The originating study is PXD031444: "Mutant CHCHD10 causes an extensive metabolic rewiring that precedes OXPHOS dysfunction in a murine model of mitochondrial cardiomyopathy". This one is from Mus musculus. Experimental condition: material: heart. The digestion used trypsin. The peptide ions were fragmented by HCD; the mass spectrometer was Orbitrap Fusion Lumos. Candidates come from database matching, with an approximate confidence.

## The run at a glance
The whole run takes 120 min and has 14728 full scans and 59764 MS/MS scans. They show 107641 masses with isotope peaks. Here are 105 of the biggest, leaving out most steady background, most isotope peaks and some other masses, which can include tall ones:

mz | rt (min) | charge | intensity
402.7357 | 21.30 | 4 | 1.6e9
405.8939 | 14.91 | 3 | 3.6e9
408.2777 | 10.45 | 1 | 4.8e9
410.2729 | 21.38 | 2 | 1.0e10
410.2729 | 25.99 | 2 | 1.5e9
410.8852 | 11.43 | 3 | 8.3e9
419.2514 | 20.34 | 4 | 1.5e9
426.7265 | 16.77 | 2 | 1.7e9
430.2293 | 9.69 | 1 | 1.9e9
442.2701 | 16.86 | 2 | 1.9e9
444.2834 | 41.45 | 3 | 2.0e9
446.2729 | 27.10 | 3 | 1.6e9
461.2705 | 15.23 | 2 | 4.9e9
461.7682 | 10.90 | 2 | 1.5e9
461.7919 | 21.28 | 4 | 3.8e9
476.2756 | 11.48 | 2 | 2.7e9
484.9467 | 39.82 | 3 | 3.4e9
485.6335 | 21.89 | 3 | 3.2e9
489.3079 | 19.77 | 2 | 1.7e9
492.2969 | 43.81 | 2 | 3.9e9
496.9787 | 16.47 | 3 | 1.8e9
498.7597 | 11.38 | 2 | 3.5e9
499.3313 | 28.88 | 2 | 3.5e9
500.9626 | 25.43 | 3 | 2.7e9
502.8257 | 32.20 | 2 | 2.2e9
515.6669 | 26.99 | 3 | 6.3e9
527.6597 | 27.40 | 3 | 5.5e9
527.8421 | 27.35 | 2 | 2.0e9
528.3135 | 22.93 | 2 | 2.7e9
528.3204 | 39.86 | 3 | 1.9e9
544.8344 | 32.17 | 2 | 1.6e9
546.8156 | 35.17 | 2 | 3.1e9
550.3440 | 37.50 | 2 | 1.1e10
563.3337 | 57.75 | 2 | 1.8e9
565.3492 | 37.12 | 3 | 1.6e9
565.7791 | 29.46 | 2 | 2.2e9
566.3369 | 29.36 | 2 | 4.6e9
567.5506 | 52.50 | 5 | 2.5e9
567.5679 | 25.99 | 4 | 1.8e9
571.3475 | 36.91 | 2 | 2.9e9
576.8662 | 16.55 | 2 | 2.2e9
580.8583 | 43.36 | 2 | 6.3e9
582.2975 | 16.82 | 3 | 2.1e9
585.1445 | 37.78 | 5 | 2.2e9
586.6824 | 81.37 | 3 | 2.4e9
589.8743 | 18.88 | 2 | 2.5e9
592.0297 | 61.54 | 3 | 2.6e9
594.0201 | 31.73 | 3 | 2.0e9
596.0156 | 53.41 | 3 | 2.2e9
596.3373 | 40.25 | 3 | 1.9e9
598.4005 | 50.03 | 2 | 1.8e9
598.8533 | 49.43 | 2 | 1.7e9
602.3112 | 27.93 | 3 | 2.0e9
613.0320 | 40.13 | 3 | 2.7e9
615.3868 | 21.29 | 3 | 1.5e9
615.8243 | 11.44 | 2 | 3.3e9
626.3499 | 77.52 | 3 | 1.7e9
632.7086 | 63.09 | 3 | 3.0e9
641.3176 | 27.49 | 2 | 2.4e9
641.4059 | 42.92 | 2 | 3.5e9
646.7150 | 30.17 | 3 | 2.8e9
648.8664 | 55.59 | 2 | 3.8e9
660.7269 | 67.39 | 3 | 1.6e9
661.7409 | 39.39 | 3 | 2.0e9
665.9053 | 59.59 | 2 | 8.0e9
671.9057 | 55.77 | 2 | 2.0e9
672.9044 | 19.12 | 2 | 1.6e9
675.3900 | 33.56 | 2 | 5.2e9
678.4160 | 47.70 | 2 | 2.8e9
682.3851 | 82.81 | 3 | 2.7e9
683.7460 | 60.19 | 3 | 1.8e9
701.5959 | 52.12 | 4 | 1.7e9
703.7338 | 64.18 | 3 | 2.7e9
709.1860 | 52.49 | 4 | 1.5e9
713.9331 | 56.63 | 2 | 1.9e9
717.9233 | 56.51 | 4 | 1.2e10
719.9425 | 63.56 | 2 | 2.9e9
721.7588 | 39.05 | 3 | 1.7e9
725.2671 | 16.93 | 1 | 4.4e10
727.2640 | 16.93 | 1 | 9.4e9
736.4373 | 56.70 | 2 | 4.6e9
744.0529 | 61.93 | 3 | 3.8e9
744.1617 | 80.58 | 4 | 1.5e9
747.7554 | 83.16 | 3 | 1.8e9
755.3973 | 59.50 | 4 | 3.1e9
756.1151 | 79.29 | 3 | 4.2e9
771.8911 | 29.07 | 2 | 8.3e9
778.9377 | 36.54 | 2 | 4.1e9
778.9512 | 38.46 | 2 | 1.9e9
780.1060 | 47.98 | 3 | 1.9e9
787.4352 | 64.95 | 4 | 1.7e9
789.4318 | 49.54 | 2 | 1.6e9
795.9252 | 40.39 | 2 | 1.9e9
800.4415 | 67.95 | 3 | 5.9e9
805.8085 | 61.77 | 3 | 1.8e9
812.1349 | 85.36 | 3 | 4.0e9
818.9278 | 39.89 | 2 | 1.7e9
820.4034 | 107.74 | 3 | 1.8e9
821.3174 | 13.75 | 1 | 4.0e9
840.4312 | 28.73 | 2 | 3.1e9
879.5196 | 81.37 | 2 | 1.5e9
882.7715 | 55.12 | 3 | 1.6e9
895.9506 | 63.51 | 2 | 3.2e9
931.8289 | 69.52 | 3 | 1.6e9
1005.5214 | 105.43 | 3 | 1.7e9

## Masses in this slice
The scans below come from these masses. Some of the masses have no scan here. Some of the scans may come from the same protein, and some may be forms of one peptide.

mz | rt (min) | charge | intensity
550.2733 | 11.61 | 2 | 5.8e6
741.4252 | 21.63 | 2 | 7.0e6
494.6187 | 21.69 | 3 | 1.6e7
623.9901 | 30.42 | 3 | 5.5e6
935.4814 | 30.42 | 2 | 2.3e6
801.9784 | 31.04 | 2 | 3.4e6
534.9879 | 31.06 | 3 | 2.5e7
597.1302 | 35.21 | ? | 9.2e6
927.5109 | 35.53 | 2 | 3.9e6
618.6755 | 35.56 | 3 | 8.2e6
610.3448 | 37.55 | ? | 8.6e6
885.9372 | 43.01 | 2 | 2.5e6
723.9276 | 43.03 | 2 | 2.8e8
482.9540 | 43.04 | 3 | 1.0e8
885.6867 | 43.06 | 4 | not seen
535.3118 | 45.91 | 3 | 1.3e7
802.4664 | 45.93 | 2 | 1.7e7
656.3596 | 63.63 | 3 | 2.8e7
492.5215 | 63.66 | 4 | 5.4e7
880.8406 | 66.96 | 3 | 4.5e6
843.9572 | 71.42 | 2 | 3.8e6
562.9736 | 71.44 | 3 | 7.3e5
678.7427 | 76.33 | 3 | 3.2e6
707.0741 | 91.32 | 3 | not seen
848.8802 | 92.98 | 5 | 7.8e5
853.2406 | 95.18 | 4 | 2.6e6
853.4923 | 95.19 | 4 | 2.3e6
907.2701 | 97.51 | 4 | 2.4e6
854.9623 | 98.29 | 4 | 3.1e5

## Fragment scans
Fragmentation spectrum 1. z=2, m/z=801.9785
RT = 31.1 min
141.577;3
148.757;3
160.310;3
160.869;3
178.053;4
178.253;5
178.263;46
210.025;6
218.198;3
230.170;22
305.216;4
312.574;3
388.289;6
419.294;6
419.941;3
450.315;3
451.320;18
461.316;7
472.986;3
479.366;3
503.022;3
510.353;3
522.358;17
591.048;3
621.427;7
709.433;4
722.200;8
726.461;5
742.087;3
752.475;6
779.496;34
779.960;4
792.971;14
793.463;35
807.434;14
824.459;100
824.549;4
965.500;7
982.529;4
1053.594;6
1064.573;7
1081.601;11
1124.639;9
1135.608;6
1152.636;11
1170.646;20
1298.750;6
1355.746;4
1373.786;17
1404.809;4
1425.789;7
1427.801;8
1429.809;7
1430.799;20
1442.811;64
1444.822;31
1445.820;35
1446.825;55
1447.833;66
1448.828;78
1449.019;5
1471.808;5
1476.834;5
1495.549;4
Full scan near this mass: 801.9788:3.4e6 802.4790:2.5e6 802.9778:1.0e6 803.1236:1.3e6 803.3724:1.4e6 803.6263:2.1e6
ID: [+304.2071]-RTFDSAVAK[+304.2071]
Chance of being right: 99%
Identified fragments:
451.320  y1
522.358  y2
621.427  y3
779.496  y5
461.316  b1
709.433  b3
824.459  b4
982.529  b6
1081.601  b7
1152.636  b8
1124.639  y8-H2O
807.434  b4-NH3
965.500  b6-NH3
1064.573  b7-NH3
1135.608  b8-NH3
792.971  precursor-H2O^2
793.463  precursor-NH3^2
305.216  tag ion

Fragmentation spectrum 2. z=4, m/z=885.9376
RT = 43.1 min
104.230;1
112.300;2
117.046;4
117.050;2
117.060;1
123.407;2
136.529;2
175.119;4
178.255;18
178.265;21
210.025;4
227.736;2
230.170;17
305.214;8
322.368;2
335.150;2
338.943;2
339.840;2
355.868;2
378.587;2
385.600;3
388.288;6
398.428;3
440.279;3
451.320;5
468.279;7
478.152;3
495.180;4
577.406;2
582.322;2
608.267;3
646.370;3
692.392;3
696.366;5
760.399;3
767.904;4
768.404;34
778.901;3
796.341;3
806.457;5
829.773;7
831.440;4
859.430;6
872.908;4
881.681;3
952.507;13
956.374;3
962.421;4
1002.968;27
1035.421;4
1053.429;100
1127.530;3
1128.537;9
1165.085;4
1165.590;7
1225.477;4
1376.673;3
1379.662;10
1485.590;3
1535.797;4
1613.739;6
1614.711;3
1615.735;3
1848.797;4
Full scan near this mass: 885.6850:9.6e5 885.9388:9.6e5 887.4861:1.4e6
ID: [+304.2071]-YNNYK[+304.2071]EDPYSK[+304.2071]GDPC[+57.0215]STIC[+57.0215]C[+57.0215]R with an M+1 precursor
Chance of being right: 99%
Identified fragments:
175.119  y1
335.150  y2
495.180  y3
608.267  y4
796.341  y6
956.374  y7
1053.429  y8
1225.477  y10
872.908  y12^2
1002.968  y14^2
468.279  b1
582.322  b2
696.366  b3
859.430  b4
646.370  b5^2
1535.797  b7
768.404  b7^2
829.773  b13^3
478.152  y3-NH3
1035.421  y8-H2O
440.279  a1
692.392  internal-SK[+304.2071]GD
952.507  internal-PYSK[+304.2071]GD
305.214  tag ion

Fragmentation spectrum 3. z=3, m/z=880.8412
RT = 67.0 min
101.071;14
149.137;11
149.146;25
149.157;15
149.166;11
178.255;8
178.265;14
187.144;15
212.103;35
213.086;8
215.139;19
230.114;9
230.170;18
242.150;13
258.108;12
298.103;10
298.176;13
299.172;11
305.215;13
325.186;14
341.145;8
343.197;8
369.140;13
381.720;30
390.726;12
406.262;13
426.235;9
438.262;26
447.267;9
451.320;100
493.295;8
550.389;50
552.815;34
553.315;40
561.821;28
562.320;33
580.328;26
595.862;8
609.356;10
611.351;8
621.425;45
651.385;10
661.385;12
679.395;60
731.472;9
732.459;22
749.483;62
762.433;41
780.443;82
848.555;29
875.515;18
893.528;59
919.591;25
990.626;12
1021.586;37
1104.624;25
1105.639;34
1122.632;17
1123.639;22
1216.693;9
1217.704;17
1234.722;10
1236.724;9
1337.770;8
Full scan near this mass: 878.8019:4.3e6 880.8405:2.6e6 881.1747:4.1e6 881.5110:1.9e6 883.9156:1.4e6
ID: [+304.2071]-TSSVTLQTITAQN[+0.9840]AAVQAVK[+304.2071]
Chance of being right: 95%
Identified fragments:
451.320  y1
550.389  y2
621.425  y3
749.483  y4
848.555  y5
919.591  y6
990.626  y7
406.262  b1
493.295  b2
580.328  b3
679.395  b4
780.443  b5
893.528  b6
1021.586  b7
1122.632  b8
731.472  y4-H2O
732.459  y4-NH3
1216.693  y9-NH3
562.320  b3-H2O
661.385  b4-H2O
762.433  b5-H2O
875.515  b6-H2O
1104.624  b8-H2O
1217.704  b9-H2O
187.144  internal-TL-CO
212.103  internal-QT-H2O
215.139  internal-TL
230.114  internal-QT
242.150  internal-LQ
258.108  internal-N[+0.9840]AA
299.172  internal-AVQ
325.186  internal-TLQ-H2O
343.197  internal-TLQ
101.071  immonium Q
305.215  tag ion
1123.639  b8 13C

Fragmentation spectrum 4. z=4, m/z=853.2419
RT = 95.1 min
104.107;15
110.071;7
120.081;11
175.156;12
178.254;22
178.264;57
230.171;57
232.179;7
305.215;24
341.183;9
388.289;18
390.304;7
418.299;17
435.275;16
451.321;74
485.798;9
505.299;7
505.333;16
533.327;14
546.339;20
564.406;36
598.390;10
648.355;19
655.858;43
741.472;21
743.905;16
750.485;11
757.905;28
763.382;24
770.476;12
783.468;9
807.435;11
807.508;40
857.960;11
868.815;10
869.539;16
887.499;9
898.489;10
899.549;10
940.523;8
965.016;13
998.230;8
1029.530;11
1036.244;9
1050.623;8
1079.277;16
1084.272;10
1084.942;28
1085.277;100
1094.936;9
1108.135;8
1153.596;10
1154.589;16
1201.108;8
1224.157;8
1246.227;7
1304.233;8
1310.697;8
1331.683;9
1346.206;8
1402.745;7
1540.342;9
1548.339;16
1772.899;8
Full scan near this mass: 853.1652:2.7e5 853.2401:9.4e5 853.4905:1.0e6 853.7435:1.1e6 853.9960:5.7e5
ID: [+304.2071]-IDDDK[+304.2071]DGFVTVDELK[+304.2071]GWIK[+304.2071]
Chance of being right: 99%
Identified fragments:
451.321  y1
564.406  y2
750.485  y3
807.508  y4
741.472  y7^2
1050.623  y13^2
1108.135  y14^2
998.230  y18^3
418.299  b1
533.327  b2
648.355  b3
763.382  b4
655.858  b6^2
757.905  b8^2
807.435  b9^2
857.960  b10^2
965.016  b12^2
1029.530  b13^2
887.499  b16^3
898.489  b11-H2O^2
390.304  a1
505.333  a2
120.081  immonium F
305.215  tag ion

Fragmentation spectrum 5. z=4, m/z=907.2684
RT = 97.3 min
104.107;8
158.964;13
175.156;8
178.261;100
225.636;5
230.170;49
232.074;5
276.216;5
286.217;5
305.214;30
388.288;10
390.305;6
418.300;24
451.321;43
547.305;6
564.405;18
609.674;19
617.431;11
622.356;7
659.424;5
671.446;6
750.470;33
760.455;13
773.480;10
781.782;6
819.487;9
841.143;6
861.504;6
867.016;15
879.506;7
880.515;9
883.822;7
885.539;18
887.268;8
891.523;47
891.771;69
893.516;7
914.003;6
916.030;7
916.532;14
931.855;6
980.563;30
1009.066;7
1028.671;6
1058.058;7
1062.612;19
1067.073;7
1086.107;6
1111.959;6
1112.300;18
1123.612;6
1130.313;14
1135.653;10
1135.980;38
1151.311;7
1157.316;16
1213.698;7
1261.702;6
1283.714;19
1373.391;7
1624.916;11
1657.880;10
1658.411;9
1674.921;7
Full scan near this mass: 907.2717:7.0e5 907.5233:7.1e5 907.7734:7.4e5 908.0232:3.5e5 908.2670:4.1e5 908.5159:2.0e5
ID: [+304.2071]-LGM[+15.9949]IVDK[+304.2071]IDADK[+304.2071]DGFVTEGELK[+304.2071]
Chance of being right: 90%
Identified fragments:
451.321  y1
564.405  y2
750.470  y4
879.506  y5
980.563  y6
1283.714  y9
916.030  y11^2
1009.066  y13^2
418.300  b1
622.356  b3
781.782  b13^3
916.532  b17^3
861.504  y5-H2O
1062.612  y7-NH3
1058.058  y14-NH3^2
671.446  b4-CH4SO
885.539  b6-CH4SO
390.305  a1
305.214  tag ion

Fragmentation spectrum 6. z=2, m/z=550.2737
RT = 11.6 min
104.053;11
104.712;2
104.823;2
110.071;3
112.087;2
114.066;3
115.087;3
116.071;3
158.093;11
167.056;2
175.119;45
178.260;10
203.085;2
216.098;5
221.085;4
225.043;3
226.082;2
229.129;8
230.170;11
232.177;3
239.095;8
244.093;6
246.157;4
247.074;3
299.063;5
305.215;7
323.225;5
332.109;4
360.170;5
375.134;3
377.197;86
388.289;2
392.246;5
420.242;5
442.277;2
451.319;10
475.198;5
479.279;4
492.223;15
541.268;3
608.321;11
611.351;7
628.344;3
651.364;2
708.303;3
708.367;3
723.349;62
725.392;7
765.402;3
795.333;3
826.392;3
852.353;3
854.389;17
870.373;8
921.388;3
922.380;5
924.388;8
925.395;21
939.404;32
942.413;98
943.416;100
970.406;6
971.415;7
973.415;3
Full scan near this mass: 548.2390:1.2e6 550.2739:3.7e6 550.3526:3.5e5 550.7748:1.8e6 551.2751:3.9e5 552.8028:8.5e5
ID: [+304.2071]-SSEDMAR
Chance of being right: 99%
Identified fragments:
175.119  y1
246.157  y2
377.197  y3
492.223  y4
708.303  y6
392.246  b1
479.279  b2
608.321  b3
723.349  b4
854.389  b5
158.093  y1-NH3
229.129  y2-NH3
360.170  y3-NH3
475.198  y4-NH3
826.392  a5
541.268  precursor-H2O^2
332.109  internal-SED
104.053  immonium M
112.087  immonium R-NH3
305.215  tag ion

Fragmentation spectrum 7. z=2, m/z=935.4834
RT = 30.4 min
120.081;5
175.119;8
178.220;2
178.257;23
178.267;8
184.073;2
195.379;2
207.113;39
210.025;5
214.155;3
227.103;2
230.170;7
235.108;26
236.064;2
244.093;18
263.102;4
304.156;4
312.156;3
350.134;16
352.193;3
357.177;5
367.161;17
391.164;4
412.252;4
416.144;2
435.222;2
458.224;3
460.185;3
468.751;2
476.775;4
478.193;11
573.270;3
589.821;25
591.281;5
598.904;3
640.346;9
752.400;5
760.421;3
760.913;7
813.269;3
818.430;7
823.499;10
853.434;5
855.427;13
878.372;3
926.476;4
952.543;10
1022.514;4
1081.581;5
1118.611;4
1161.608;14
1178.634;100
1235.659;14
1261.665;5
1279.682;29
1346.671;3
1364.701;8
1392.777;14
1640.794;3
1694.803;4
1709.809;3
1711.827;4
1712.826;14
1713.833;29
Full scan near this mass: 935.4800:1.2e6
ID: SFDQLTPEESK[+304.2071]ER
Chance of being right: 99%
Identified fragments:
175.119  y1
823.499  y4
952.543  y5
1081.581  y6
1178.634  y7
589.821  y7^2
1279.682  y8
640.346  y8^2
1392.777  y9
760.913  y10^2
818.430  y11^2
235.108  b2
350.134  b3
478.193  b4
591.281  b5
1161.608  y7-NH3
1261.665  y8-H2O
752.400  y10-NH3^2
460.185  b4-H2O
573.270  b5-H2O
207.113  a2
926.476  precursor-H2O^2
227.103  internal-PE
244.093  internal-DQ
263.102  internal-FD
357.177  internal-DQL
391.164  internal-FDQ
458.224  internal-DQLT
120.081  immonium F

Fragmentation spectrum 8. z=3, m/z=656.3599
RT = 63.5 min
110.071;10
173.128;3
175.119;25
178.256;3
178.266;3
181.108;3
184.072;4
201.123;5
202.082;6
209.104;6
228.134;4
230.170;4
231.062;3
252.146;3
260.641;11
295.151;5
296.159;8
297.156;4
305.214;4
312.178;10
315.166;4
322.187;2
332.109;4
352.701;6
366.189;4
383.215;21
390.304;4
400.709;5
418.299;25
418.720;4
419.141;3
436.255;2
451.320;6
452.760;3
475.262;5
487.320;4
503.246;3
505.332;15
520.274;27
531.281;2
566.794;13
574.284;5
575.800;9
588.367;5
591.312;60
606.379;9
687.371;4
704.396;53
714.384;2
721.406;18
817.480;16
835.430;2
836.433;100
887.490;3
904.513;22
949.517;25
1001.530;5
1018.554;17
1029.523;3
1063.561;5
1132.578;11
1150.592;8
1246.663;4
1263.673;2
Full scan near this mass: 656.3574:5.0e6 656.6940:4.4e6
ID: [+304.2071]-LSTDDLNSLIAHAHR
Chance of being right: 99%
Identified fragments:
175.119  y1
312.178  y2
383.215  y3
520.274  y4
260.641  y4^2
591.312  y5
296.159  y5^2
704.396  y6
352.701  y6^2
817.480  y7
904.513  y8
452.760  y8^2
1018.554  y9
1246.663  y11
418.299  b1
505.332  b2
606.379  b3
721.406  b4
836.433  b5
949.517  b6
1063.561  b7
1150.592  b8
1263.673  b9
295.151  y2-NH3
366.189  y3-NH3
503.246  y4-NH3
574.284  y5-NH3
687.371  y6-NH3
887.490  y8-NH3
1001.530  y9-NH3
487.320  b2-H2O
588.367  b3-H2O
1132.578  b8-H2O
390.304  a1
173.128  internal-SL-CO
181.108  internal-AH-CO
184.072  internal-NS-H2O
201.123  internal-SL
202.082  internal-NS
209.104  internal-AH
228.134  internal-LN
231.062  internal-DD
297.156  internal-LNS-H2O
315.166  internal-LNS
322.187  internal-IAH
332.109  internal-TDD
419.141  internal-STDD
110.071  immonium H
305.214  tag ion

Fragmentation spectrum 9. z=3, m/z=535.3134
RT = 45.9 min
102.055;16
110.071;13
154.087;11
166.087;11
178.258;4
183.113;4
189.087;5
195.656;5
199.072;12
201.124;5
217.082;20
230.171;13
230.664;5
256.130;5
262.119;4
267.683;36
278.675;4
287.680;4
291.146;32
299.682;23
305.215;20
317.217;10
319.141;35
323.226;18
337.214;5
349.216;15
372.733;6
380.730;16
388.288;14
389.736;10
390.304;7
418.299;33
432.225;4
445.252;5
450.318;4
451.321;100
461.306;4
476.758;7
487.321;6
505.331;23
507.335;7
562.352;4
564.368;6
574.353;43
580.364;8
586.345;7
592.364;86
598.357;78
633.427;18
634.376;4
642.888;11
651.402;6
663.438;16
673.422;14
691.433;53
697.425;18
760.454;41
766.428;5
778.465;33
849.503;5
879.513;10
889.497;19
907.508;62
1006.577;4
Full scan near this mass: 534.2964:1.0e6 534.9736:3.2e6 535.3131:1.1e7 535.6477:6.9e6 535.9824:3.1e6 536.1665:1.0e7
ID: [+304.2071]-ISSVSEVM[+15.9949]K[+304.2071]
Chance of being right: 99%
Identified fragments:
451.321  y1
598.357  y2
299.682  y2^2
697.425  y3
349.216  y3^2
418.299  b1
505.331  b2
592.364  b3
691.433  b4
778.465  b5
907.508  b6
1006.577  b7
267.683  y2-CH4SO^2
633.427  y3-CH4SO
317.217  y3-CH4SO^2
849.503  y5-CH4SO
487.321  b2-H2O
574.353  b3-H2O
673.422  b4-H2O
760.454  b5-H2O
889.497  b6-H2O
390.304  a1
564.368  a3
663.438  a4
879.513  a6
189.087  internal-SE-CO
199.072  internal-SE-H2O
217.082  internal-SE
102.055  immonium E
305.215  tag ion

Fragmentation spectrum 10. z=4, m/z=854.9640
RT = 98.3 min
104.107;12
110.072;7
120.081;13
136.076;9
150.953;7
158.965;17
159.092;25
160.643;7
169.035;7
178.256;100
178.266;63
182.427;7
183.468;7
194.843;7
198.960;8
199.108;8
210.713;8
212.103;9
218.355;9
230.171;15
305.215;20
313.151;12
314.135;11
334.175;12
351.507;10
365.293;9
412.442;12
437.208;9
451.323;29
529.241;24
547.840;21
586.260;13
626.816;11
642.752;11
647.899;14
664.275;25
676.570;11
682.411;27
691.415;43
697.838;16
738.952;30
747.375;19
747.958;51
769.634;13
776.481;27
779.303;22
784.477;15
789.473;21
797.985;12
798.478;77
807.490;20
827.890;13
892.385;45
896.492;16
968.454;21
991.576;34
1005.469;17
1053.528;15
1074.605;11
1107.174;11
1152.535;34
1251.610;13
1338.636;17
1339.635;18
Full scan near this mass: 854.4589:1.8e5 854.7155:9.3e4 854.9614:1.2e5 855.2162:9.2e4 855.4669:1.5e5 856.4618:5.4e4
ID: [+304.2071]-DK[+304.2071]LELSSITPNTGISVFIIDC[+57.0215]EEAR with an M+1 precursor
Chance of being right: 95%
Identified fragments:
664.275  y5
779.303  y6
892.385  y7
1005.469  y8
1152.535  y9
1251.610  y10
1338.636  y11
547.840  b4^2
647.899  b6^2
691.415  b7^2
747.958  b8^2
798.478  b9^2
682.411  b7-H2O^2
738.952  b8-H2O^2
789.473  b9-H2O^2
1074.605  b15-NH3^2
313.151  internal-TPN
334.175  internal-SVF
120.081  immonium F
305.215  tag ion
1339.635  y11 13C

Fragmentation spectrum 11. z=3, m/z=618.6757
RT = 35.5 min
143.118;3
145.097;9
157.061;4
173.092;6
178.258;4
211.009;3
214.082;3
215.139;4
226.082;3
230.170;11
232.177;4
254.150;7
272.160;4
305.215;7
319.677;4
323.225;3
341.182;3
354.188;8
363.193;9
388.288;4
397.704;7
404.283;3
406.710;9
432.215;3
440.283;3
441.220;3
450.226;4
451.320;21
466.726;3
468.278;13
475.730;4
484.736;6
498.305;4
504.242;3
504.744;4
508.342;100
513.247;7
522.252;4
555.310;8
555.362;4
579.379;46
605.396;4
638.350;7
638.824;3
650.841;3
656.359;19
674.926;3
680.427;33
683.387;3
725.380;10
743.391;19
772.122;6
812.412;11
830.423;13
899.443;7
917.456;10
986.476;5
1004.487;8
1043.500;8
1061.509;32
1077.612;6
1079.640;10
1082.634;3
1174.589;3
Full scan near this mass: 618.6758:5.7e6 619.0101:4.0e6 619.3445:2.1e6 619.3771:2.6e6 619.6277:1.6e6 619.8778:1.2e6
ID: [+304.2071]-YSTSSSSGLTAGK[+304.2071]
Chance of being right: 99%
Identified fragments:
451.320  y1
508.342  y2
579.379  y3
680.427  y4
468.278  b1
555.310  b2
656.359  b3
743.391  b4
830.423  b5
917.456  b6
1004.487  b7
1061.509  b8
1174.589  b9
638.350  b3-H2O
725.380  b4-H2O
812.412  b5-H2O
899.443  b6-H2O
986.476  b7-H2O
1043.500  b8-H2O
440.283  a1
145.097  internal-TA-CO
173.092  internal-TA
215.139  internal-LT
254.150  internal-GLT-H2O
272.160  internal-GLT
305.215  tag ion

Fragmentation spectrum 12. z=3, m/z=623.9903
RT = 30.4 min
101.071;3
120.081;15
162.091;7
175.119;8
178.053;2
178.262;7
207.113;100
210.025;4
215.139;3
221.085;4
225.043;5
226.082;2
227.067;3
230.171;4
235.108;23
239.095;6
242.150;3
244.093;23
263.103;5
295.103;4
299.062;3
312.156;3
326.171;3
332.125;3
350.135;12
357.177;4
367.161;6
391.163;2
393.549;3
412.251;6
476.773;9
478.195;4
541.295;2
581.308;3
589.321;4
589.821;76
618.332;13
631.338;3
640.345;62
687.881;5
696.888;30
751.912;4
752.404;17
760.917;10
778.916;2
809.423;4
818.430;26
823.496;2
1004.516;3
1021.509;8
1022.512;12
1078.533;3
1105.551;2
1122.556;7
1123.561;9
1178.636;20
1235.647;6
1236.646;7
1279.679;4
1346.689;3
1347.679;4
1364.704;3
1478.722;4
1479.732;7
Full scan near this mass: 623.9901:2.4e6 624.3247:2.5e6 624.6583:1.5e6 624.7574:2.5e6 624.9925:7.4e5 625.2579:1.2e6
Same neutral mass as scan 7, at another charge and at about the same time. The peaks in common include scan 7's y1, y4, y7, y7^2, y8, y8^2, y10^2 and y11^2.
ID: SFDQLTPEESK[+304.2071]ER
Chance of being right: 99%
Identified fragments:
175.119  y1
823.496  y4
412.251  y4^2
476.773  y5^2
541.295  y6^2
1178.636  y7
589.821  y7^2
1279.679  y8
640.345  y8^2
696.888  y9^2
760.917  y10^2
818.430  y11^2
235.108  b2
350.135  b3
478.195  b4
581.308  y7-NH3^2
631.338  y8-H2O^2
687.881  y9-H2O^2
751.912  y10-H2O^2
752.404  y10-NH3^2
809.423  y11-H2O^2
332.125  b3-H2O
207.113  a2
215.139  internal-LT
242.150  internal-QL
244.093  internal-DQ
263.103  internal-FD
357.177  internal-DQL
391.163  internal-FDQ
101.071  immonium Q
120.081  immonium F

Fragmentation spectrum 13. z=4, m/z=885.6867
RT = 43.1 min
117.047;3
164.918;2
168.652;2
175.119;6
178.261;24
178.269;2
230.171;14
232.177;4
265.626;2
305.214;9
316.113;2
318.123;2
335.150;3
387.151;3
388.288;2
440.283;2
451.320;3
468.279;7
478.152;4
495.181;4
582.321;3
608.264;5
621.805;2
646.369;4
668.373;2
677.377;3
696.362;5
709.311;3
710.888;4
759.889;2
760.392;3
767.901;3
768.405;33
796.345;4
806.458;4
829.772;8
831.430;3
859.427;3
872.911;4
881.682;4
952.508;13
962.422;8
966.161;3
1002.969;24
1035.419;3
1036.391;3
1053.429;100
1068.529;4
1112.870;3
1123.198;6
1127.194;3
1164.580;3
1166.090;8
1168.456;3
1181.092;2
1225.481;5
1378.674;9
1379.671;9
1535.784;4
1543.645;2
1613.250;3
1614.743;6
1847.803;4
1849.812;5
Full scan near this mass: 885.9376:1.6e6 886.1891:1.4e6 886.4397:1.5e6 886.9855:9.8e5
ID: [+304.2071]-YNNYK[+304.2071]EDPYSK[+304.2071]GDPC[+57.0215]STIC[+57.0215]C[+57.0215]R
Chance of being right: 99%
Identified fragments:
175.119  y1
335.150  y2
495.181  y3
608.264  y4
709.311  y5
796.345  y6
1053.429  y8
1168.456  y9
1225.481  y10
872.911  y12^2
1002.969  y14^2
468.279  b1
582.321  b2
696.362  b3
859.427  b4
646.369  b5^2
710.888  b6^2
768.405  b7^2
829.772  b13^3
318.123  y2-NH3
478.152  y3-NH3
1035.419  y8-H2O
759.889  b7-NH3^2
440.283  a1
668.373  a3
831.430  a4
677.377  internal-K[+304.2071]ED
952.508  internal-PYSK[+304.2071]GD
305.214  tag ion
760.392  b7-NH3^2 13C

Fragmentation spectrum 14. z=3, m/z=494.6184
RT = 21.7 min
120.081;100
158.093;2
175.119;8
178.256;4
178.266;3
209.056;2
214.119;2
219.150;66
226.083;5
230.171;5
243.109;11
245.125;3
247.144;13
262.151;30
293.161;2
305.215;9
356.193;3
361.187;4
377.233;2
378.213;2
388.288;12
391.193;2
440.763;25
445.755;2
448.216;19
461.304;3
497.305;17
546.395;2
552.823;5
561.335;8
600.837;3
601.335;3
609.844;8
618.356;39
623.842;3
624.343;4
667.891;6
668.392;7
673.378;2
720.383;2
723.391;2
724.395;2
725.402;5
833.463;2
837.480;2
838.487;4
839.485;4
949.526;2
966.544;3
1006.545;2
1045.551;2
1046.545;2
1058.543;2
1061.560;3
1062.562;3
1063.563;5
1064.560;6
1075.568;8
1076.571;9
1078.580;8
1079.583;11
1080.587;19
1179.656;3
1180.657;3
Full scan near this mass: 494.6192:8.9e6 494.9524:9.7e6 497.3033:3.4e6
ID: FVNQLK[+304.2071]GESR
Chance of being right: 99%
Identified fragments:
175.119  y1
262.151  y2
391.193  y3
448.216  y4
440.763  y5^2
497.305  y6^2
561.335  y7^2
618.356  y8^2
667.891  y9^2
247.144  b2
361.187  b3
158.093  y1-NH3
245.125  y2-NH3
552.823  y7-NH3^2
609.844  y8-NH3^2
219.150  a2
214.119  internal-VN
243.109  internal-NQ
356.193  internal-NQL
546.395  internal-LK[+304.2071]
120.081  immonium F
305.215  tag ion
668.392  y9^2 13C

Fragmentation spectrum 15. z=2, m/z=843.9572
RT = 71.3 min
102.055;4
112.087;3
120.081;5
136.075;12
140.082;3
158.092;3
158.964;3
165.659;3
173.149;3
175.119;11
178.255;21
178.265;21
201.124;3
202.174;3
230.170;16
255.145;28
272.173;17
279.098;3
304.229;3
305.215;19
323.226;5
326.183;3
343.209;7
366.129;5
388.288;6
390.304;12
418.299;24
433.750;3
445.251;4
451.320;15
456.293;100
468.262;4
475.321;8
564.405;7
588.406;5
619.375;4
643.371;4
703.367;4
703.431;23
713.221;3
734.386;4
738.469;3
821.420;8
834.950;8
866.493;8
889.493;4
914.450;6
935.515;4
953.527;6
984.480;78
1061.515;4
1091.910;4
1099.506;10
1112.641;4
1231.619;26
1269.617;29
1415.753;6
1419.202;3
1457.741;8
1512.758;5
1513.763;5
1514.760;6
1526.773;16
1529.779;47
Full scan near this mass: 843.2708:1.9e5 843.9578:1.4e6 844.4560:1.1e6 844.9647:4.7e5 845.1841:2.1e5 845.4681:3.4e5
ID: [+304.2071]-LGLDYSYDLAPR
Chance of being right: 99%
Identified fragments:
175.119  y1
272.173  y2
343.209  y3
456.293  y4
734.386  y6
821.420  y7
984.480  y8
1099.506  y9
1269.617  y11
418.299  b1
475.321  b2
588.406  b3
703.431  b4
866.493  b5
953.527  b6
1231.619  b8
158.092  y1-NH3
255.145  y2-NH3
326.183  y3-NH3
935.515  b6-H2O
390.304  a1
834.950  precursor-H2O^2
279.098  internal-DY
366.129  internal-DYS
112.087  immonium R-NH3
136.075  immonium Y
305.215  tag ion

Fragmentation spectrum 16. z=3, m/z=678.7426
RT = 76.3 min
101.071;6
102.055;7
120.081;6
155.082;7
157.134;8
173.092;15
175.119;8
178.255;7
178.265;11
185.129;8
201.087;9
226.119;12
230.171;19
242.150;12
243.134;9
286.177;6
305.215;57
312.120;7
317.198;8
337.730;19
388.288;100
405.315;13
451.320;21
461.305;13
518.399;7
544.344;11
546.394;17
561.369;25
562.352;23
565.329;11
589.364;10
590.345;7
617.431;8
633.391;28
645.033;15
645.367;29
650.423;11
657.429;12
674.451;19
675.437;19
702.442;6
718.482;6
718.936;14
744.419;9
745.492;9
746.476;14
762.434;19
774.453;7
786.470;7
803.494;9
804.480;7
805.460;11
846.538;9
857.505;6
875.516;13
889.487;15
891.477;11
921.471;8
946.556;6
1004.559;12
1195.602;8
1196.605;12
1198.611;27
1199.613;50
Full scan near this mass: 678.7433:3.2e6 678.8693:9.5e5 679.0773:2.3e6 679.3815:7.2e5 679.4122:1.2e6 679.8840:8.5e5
ID: AK[+304.2071]EELEK[+304.2071]M[+15.9949]K[+304.2071]
Chance of being right: 80%
Runners-up: anything else [20%]
Identified fragments:
451.320  y1
633.391  b3
317.198  b3^2
762.434  b4
875.516  b5
1004.559  b6
718.936  b7^2
744.419  b4-H2O
857.505  b5-H2O
102.055  immonium E
305.215  tag ion

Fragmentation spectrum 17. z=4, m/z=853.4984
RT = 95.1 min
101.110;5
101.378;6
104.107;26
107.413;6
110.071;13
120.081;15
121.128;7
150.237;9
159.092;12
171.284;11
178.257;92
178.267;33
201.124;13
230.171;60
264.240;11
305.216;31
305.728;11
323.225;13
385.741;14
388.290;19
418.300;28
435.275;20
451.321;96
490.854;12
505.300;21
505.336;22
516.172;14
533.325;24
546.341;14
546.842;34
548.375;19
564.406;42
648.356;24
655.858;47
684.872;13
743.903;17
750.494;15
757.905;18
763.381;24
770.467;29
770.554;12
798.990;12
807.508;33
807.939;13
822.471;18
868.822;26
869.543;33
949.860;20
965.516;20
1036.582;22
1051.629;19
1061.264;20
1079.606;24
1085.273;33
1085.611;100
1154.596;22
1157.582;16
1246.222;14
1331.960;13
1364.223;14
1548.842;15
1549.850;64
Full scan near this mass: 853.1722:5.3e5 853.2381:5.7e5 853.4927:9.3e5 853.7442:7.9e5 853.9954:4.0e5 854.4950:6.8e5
ID: [+304.2071]-IDDDK[+304.2071]DGFVTVDELK[+304.2071]GWIK[+304.2071] with an M+1 precursor
Chance of being right: 90%
Identified fragments:
451.321  y1
564.406  y2
807.508  y4
798.990  y8^2
418.300  b1
533.325  b2
648.356  b3
763.381  b4
655.858  b6^2
757.905  b8^2
505.336  a2
120.081  immonium F
159.092  immonium W
305.216  tag ion

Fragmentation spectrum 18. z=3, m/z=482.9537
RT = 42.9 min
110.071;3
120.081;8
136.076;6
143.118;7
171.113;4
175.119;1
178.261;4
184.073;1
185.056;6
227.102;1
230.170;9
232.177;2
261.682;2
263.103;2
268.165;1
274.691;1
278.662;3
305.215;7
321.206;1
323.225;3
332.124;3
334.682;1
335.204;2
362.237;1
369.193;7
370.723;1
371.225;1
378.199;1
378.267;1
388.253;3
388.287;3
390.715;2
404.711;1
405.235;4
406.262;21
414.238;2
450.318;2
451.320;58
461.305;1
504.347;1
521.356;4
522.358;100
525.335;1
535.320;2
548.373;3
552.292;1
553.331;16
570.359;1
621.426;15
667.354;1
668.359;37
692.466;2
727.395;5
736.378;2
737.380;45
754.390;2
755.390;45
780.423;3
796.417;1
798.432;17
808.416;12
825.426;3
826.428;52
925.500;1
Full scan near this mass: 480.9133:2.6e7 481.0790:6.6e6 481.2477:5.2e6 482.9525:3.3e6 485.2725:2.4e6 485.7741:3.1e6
Against scan 1, the neutral mass is about 156.10 Da lighter. Shared peaks include that scan's y1, y2 and y3. Shifted by that mass: scan 1's b3 to 553.331 (b2 here), b4 to 668.359 (b3 here), b6 to 826.428 (b5 here), b7 to 925.500 (b6 here).
ID: [+304.2071]-TFDSAVAK[+304.2071]
Chance of being right: 99%
Identified fragments:
451.320  y1
522.358  y2
261.682  y2^2
621.426  y3
692.466  y4
406.262  b1
553.331  b2
668.359  b3
755.390  b4
826.428  b5
925.500  b6
504.347  y2-H2O
535.320  b2-H2O
737.380  b4-H2O
808.416  b5-H2O
378.267  a1
525.335  a2
727.395  a4
798.432  a5
143.118  internal-AV-CO
171.113  internal-AV
263.103  internal-FD
120.081  immonium F
305.215  tag ion

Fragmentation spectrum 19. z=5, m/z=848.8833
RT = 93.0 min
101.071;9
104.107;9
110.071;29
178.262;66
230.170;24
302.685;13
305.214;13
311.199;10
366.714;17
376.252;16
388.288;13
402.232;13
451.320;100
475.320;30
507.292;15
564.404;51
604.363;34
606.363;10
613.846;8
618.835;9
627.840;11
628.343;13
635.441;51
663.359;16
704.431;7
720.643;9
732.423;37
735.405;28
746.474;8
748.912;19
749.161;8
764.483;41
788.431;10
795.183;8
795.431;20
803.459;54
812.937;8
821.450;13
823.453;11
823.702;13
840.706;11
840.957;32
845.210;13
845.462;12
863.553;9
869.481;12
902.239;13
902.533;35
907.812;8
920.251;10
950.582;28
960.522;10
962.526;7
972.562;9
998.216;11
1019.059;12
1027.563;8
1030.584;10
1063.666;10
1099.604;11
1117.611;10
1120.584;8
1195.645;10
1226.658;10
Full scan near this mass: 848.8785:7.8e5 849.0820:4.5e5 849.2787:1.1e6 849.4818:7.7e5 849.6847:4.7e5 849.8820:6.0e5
ID: [+304.2071]-GIEQAVQSHAVAEEEARK[+304.2071]AHQLWLSVEALK[+304.2071]
Chance of being right: 99%
Identified fragments:
451.320  y1
564.404  y2
635.441  y3
764.483  y4
863.553  y5
950.582  y6
1063.666  y7
972.562  y20^3
475.320  b2
604.363  b3
732.423  b4
803.459  b5
902.533  b6
1030.584  b7
1117.611  b8
627.840  b9^2
663.359  b10^2
812.937  b13^2
746.474  y4-H2O
1099.604  b8-H2O
618.835  b9-H2O^2
704.431  a4
101.071  immonium Q
110.071  immonium H
305.214  tag ion
628.343  b9^2 13C

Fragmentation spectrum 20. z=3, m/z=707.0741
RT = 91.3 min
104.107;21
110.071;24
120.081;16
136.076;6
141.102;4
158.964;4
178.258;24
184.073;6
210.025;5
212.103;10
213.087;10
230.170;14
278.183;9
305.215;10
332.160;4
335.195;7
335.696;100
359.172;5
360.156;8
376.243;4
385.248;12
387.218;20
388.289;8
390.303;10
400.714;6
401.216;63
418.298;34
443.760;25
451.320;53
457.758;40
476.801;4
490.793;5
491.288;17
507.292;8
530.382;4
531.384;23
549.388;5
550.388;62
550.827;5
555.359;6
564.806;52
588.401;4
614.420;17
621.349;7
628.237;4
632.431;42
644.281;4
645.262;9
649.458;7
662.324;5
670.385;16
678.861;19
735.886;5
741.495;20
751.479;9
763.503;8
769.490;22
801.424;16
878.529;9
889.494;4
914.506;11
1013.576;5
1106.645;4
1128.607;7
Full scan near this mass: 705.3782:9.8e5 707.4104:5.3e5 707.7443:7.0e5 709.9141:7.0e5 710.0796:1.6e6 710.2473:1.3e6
ID: [+304.2071]-LHN[+0.9840]MIVDLDNVVK[+304.2071]
Chance of being right: 99%
Identified fragments:
451.320  y1
550.388  y2
649.458  y3
763.503  y4
878.529  y5
1106.645  y7
418.298  b1
555.359  b2
278.183  b2^2
670.385  b3
335.696  b3^2
801.424  b4
401.216  b4^2
914.506  b5
457.758  b5^2
1013.576  b6
507.292  b6^2
1128.607  b7
564.806  b7^2
621.349  b8^2
678.861  b9^2
735.886  b10^2
632.431  y3-NH3
390.303  a1
360.156  internal-N[+0.9840]MI
110.071  immonium H
305.215  tag ion

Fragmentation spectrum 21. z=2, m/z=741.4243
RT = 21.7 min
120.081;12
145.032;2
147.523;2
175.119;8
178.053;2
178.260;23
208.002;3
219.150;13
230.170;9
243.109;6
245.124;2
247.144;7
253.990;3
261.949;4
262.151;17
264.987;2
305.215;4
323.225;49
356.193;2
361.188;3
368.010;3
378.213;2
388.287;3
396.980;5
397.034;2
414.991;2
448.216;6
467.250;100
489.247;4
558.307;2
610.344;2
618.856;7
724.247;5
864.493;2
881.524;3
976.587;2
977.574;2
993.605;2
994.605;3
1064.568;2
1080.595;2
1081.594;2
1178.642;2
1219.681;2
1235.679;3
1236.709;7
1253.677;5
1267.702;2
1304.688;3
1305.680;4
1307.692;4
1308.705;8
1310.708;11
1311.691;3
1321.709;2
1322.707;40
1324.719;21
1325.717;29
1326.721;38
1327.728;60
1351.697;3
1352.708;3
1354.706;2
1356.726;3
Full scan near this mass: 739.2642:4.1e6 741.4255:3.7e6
The same neutral mass as scan 14, at another charge and at about the same time. The peaks in common include that scan's b2, b3, y1, y2 and y4.
ID: FVNQLK[+304.2071]GESR
Chance of being right: 75%
Runners-up: anything else [25%]
Identified fragments:
175.119  y1
262.151  y2
448.216  y4
993.605  y6
247.144  b2
361.188  b3
489.247  b4
245.124  y2-NH3
219.150  a2
120.081  immonium F
305.215  tag ion
994.605  y6 13C

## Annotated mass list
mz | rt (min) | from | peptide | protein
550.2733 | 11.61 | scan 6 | [+304.2071]-SSEDMAR | Eif2b2
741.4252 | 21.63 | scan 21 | FVNQLK[+304.2071]GESR (uncertain) | Immt, if the peptide is right
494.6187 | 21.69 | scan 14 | FVNQLK[+304.2071]GESR | Immt
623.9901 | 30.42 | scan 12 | SFDQLTPEESK[+304.2071]ER | Calu
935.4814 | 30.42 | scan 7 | SFDQLTPEESK[+304.2071]ER | Calu
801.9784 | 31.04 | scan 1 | [+304.2071]-RTFDSAVAK[+304.2071] | Immt
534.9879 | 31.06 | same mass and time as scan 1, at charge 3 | [+304.2071]-RTFDSAVAK[+304.2071] | Immt
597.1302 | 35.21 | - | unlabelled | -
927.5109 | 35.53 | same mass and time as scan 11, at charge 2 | [+304.2071]-YSTSSSSGLTAGK[+304.2071] | Immt
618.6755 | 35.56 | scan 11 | [+304.2071]-YSTSSSSGLTAGK[+304.2071] | Immt
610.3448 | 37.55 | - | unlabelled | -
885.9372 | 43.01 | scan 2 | [+304.2071]-YNNYK[+304.2071]EDPYSK[+304.2071]GDPC[+57.0215]STIC[+57.0215]C[+57.0215]R with an M+1 precursor | Plbd1
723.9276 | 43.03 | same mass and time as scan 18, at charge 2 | [+304.2071]-TFDSAVAK[+304.2071] | Immt
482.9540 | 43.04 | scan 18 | [+304.2071]-TFDSAVAK[+304.2071] | Immt
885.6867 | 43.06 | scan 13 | [+304.2071]-YNNYK[+304.2071]EDPYSK[+304.2071]GDPC[+57.0215]STIC[+57.0215]C[+57.0215]R | Plbd1
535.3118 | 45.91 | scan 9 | [+304.2071]-ISSVSEVM[+15.9949]K[+304.2071] | Immt
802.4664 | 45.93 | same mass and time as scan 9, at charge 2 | [+304.2071]-ISSVSEVM[+15.9949]K[+304.2071] | Immt
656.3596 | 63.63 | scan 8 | [+304.2071]-LSTDDLNSLIAHAHR | Immt
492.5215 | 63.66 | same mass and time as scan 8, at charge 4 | [+304.2071]-LSTDDLNSLIAHAHR | Immt
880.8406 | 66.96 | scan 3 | [+304.2071]-TSSVTLQTITAQN[+0.9840]AAVQAVK[+304.2071] | Immt
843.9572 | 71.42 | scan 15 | [+304.2071]-LGLDYSYDLAPR | Plbd1
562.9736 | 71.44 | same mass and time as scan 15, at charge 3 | [+304.2071]-LGLDYSYDLAPR | Plbd1
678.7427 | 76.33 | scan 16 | AK[+304.2071]EELEK[+304.2071]M[+15.9949]K[+304.2071] (uncertain) | Immt, if the peptide is right
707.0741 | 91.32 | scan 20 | [+304.2071]-LHN[+0.9840]MIVDLDNVVK[+304.2071] | Immt
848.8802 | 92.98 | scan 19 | [+304.2071]-GIEQAVQSHAVAEEEARK[+304.2071]AHQLWLSVEALK[+304.2071] | Immt
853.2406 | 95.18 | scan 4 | [+304.2071]-IDDDK[+304.2071]DGFVTVDELK[+304.2071]GWIK[+304.2071] | Calu
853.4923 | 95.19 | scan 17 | [+304.2071]-IDDDK[+304.2071]DGFVTVDELK[+304.2071]GWIK[+304.2071] with an M+1 precursor | Calu
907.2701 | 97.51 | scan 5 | [+304.2071]-LGM[+15.9949]IVDK[+304.2071]IDADK[+304.2071]DGFVTEGELK[+304.2071] | a variant or close relative of Calu
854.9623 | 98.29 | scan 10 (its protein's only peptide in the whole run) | [+304.2071]-DK[+304.2071]LELSSITPNTGISVFIIDC[+57.0215]EEAR with an M+1 precursor | Tigar (rests on one peptide)

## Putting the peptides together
- Scans 1, 3, 8, 9, 11, 14, 18, 19 and 20: 9 peptides of MICOS complex subunit Mic60 (Immt, Q8CAQ8). These scans cover residues 33-45, 111-119, 230-249, 330-342, 395-409, 442-450, 547-576 and 708-717 of its 757 residues. Scans 16 and 21 may belong here too.
- Scans 2, 13 and 15: 2 peptides of Phospholipase B-like 1 (Plbd1, Q8VCI0). These scans cover residues 423-434 and 457-477 of its 550 residues.
- Scans 4, 5, 7, 12 and 17: 3 peptides of Calumenin (Calu, O35887) or of its close relatives.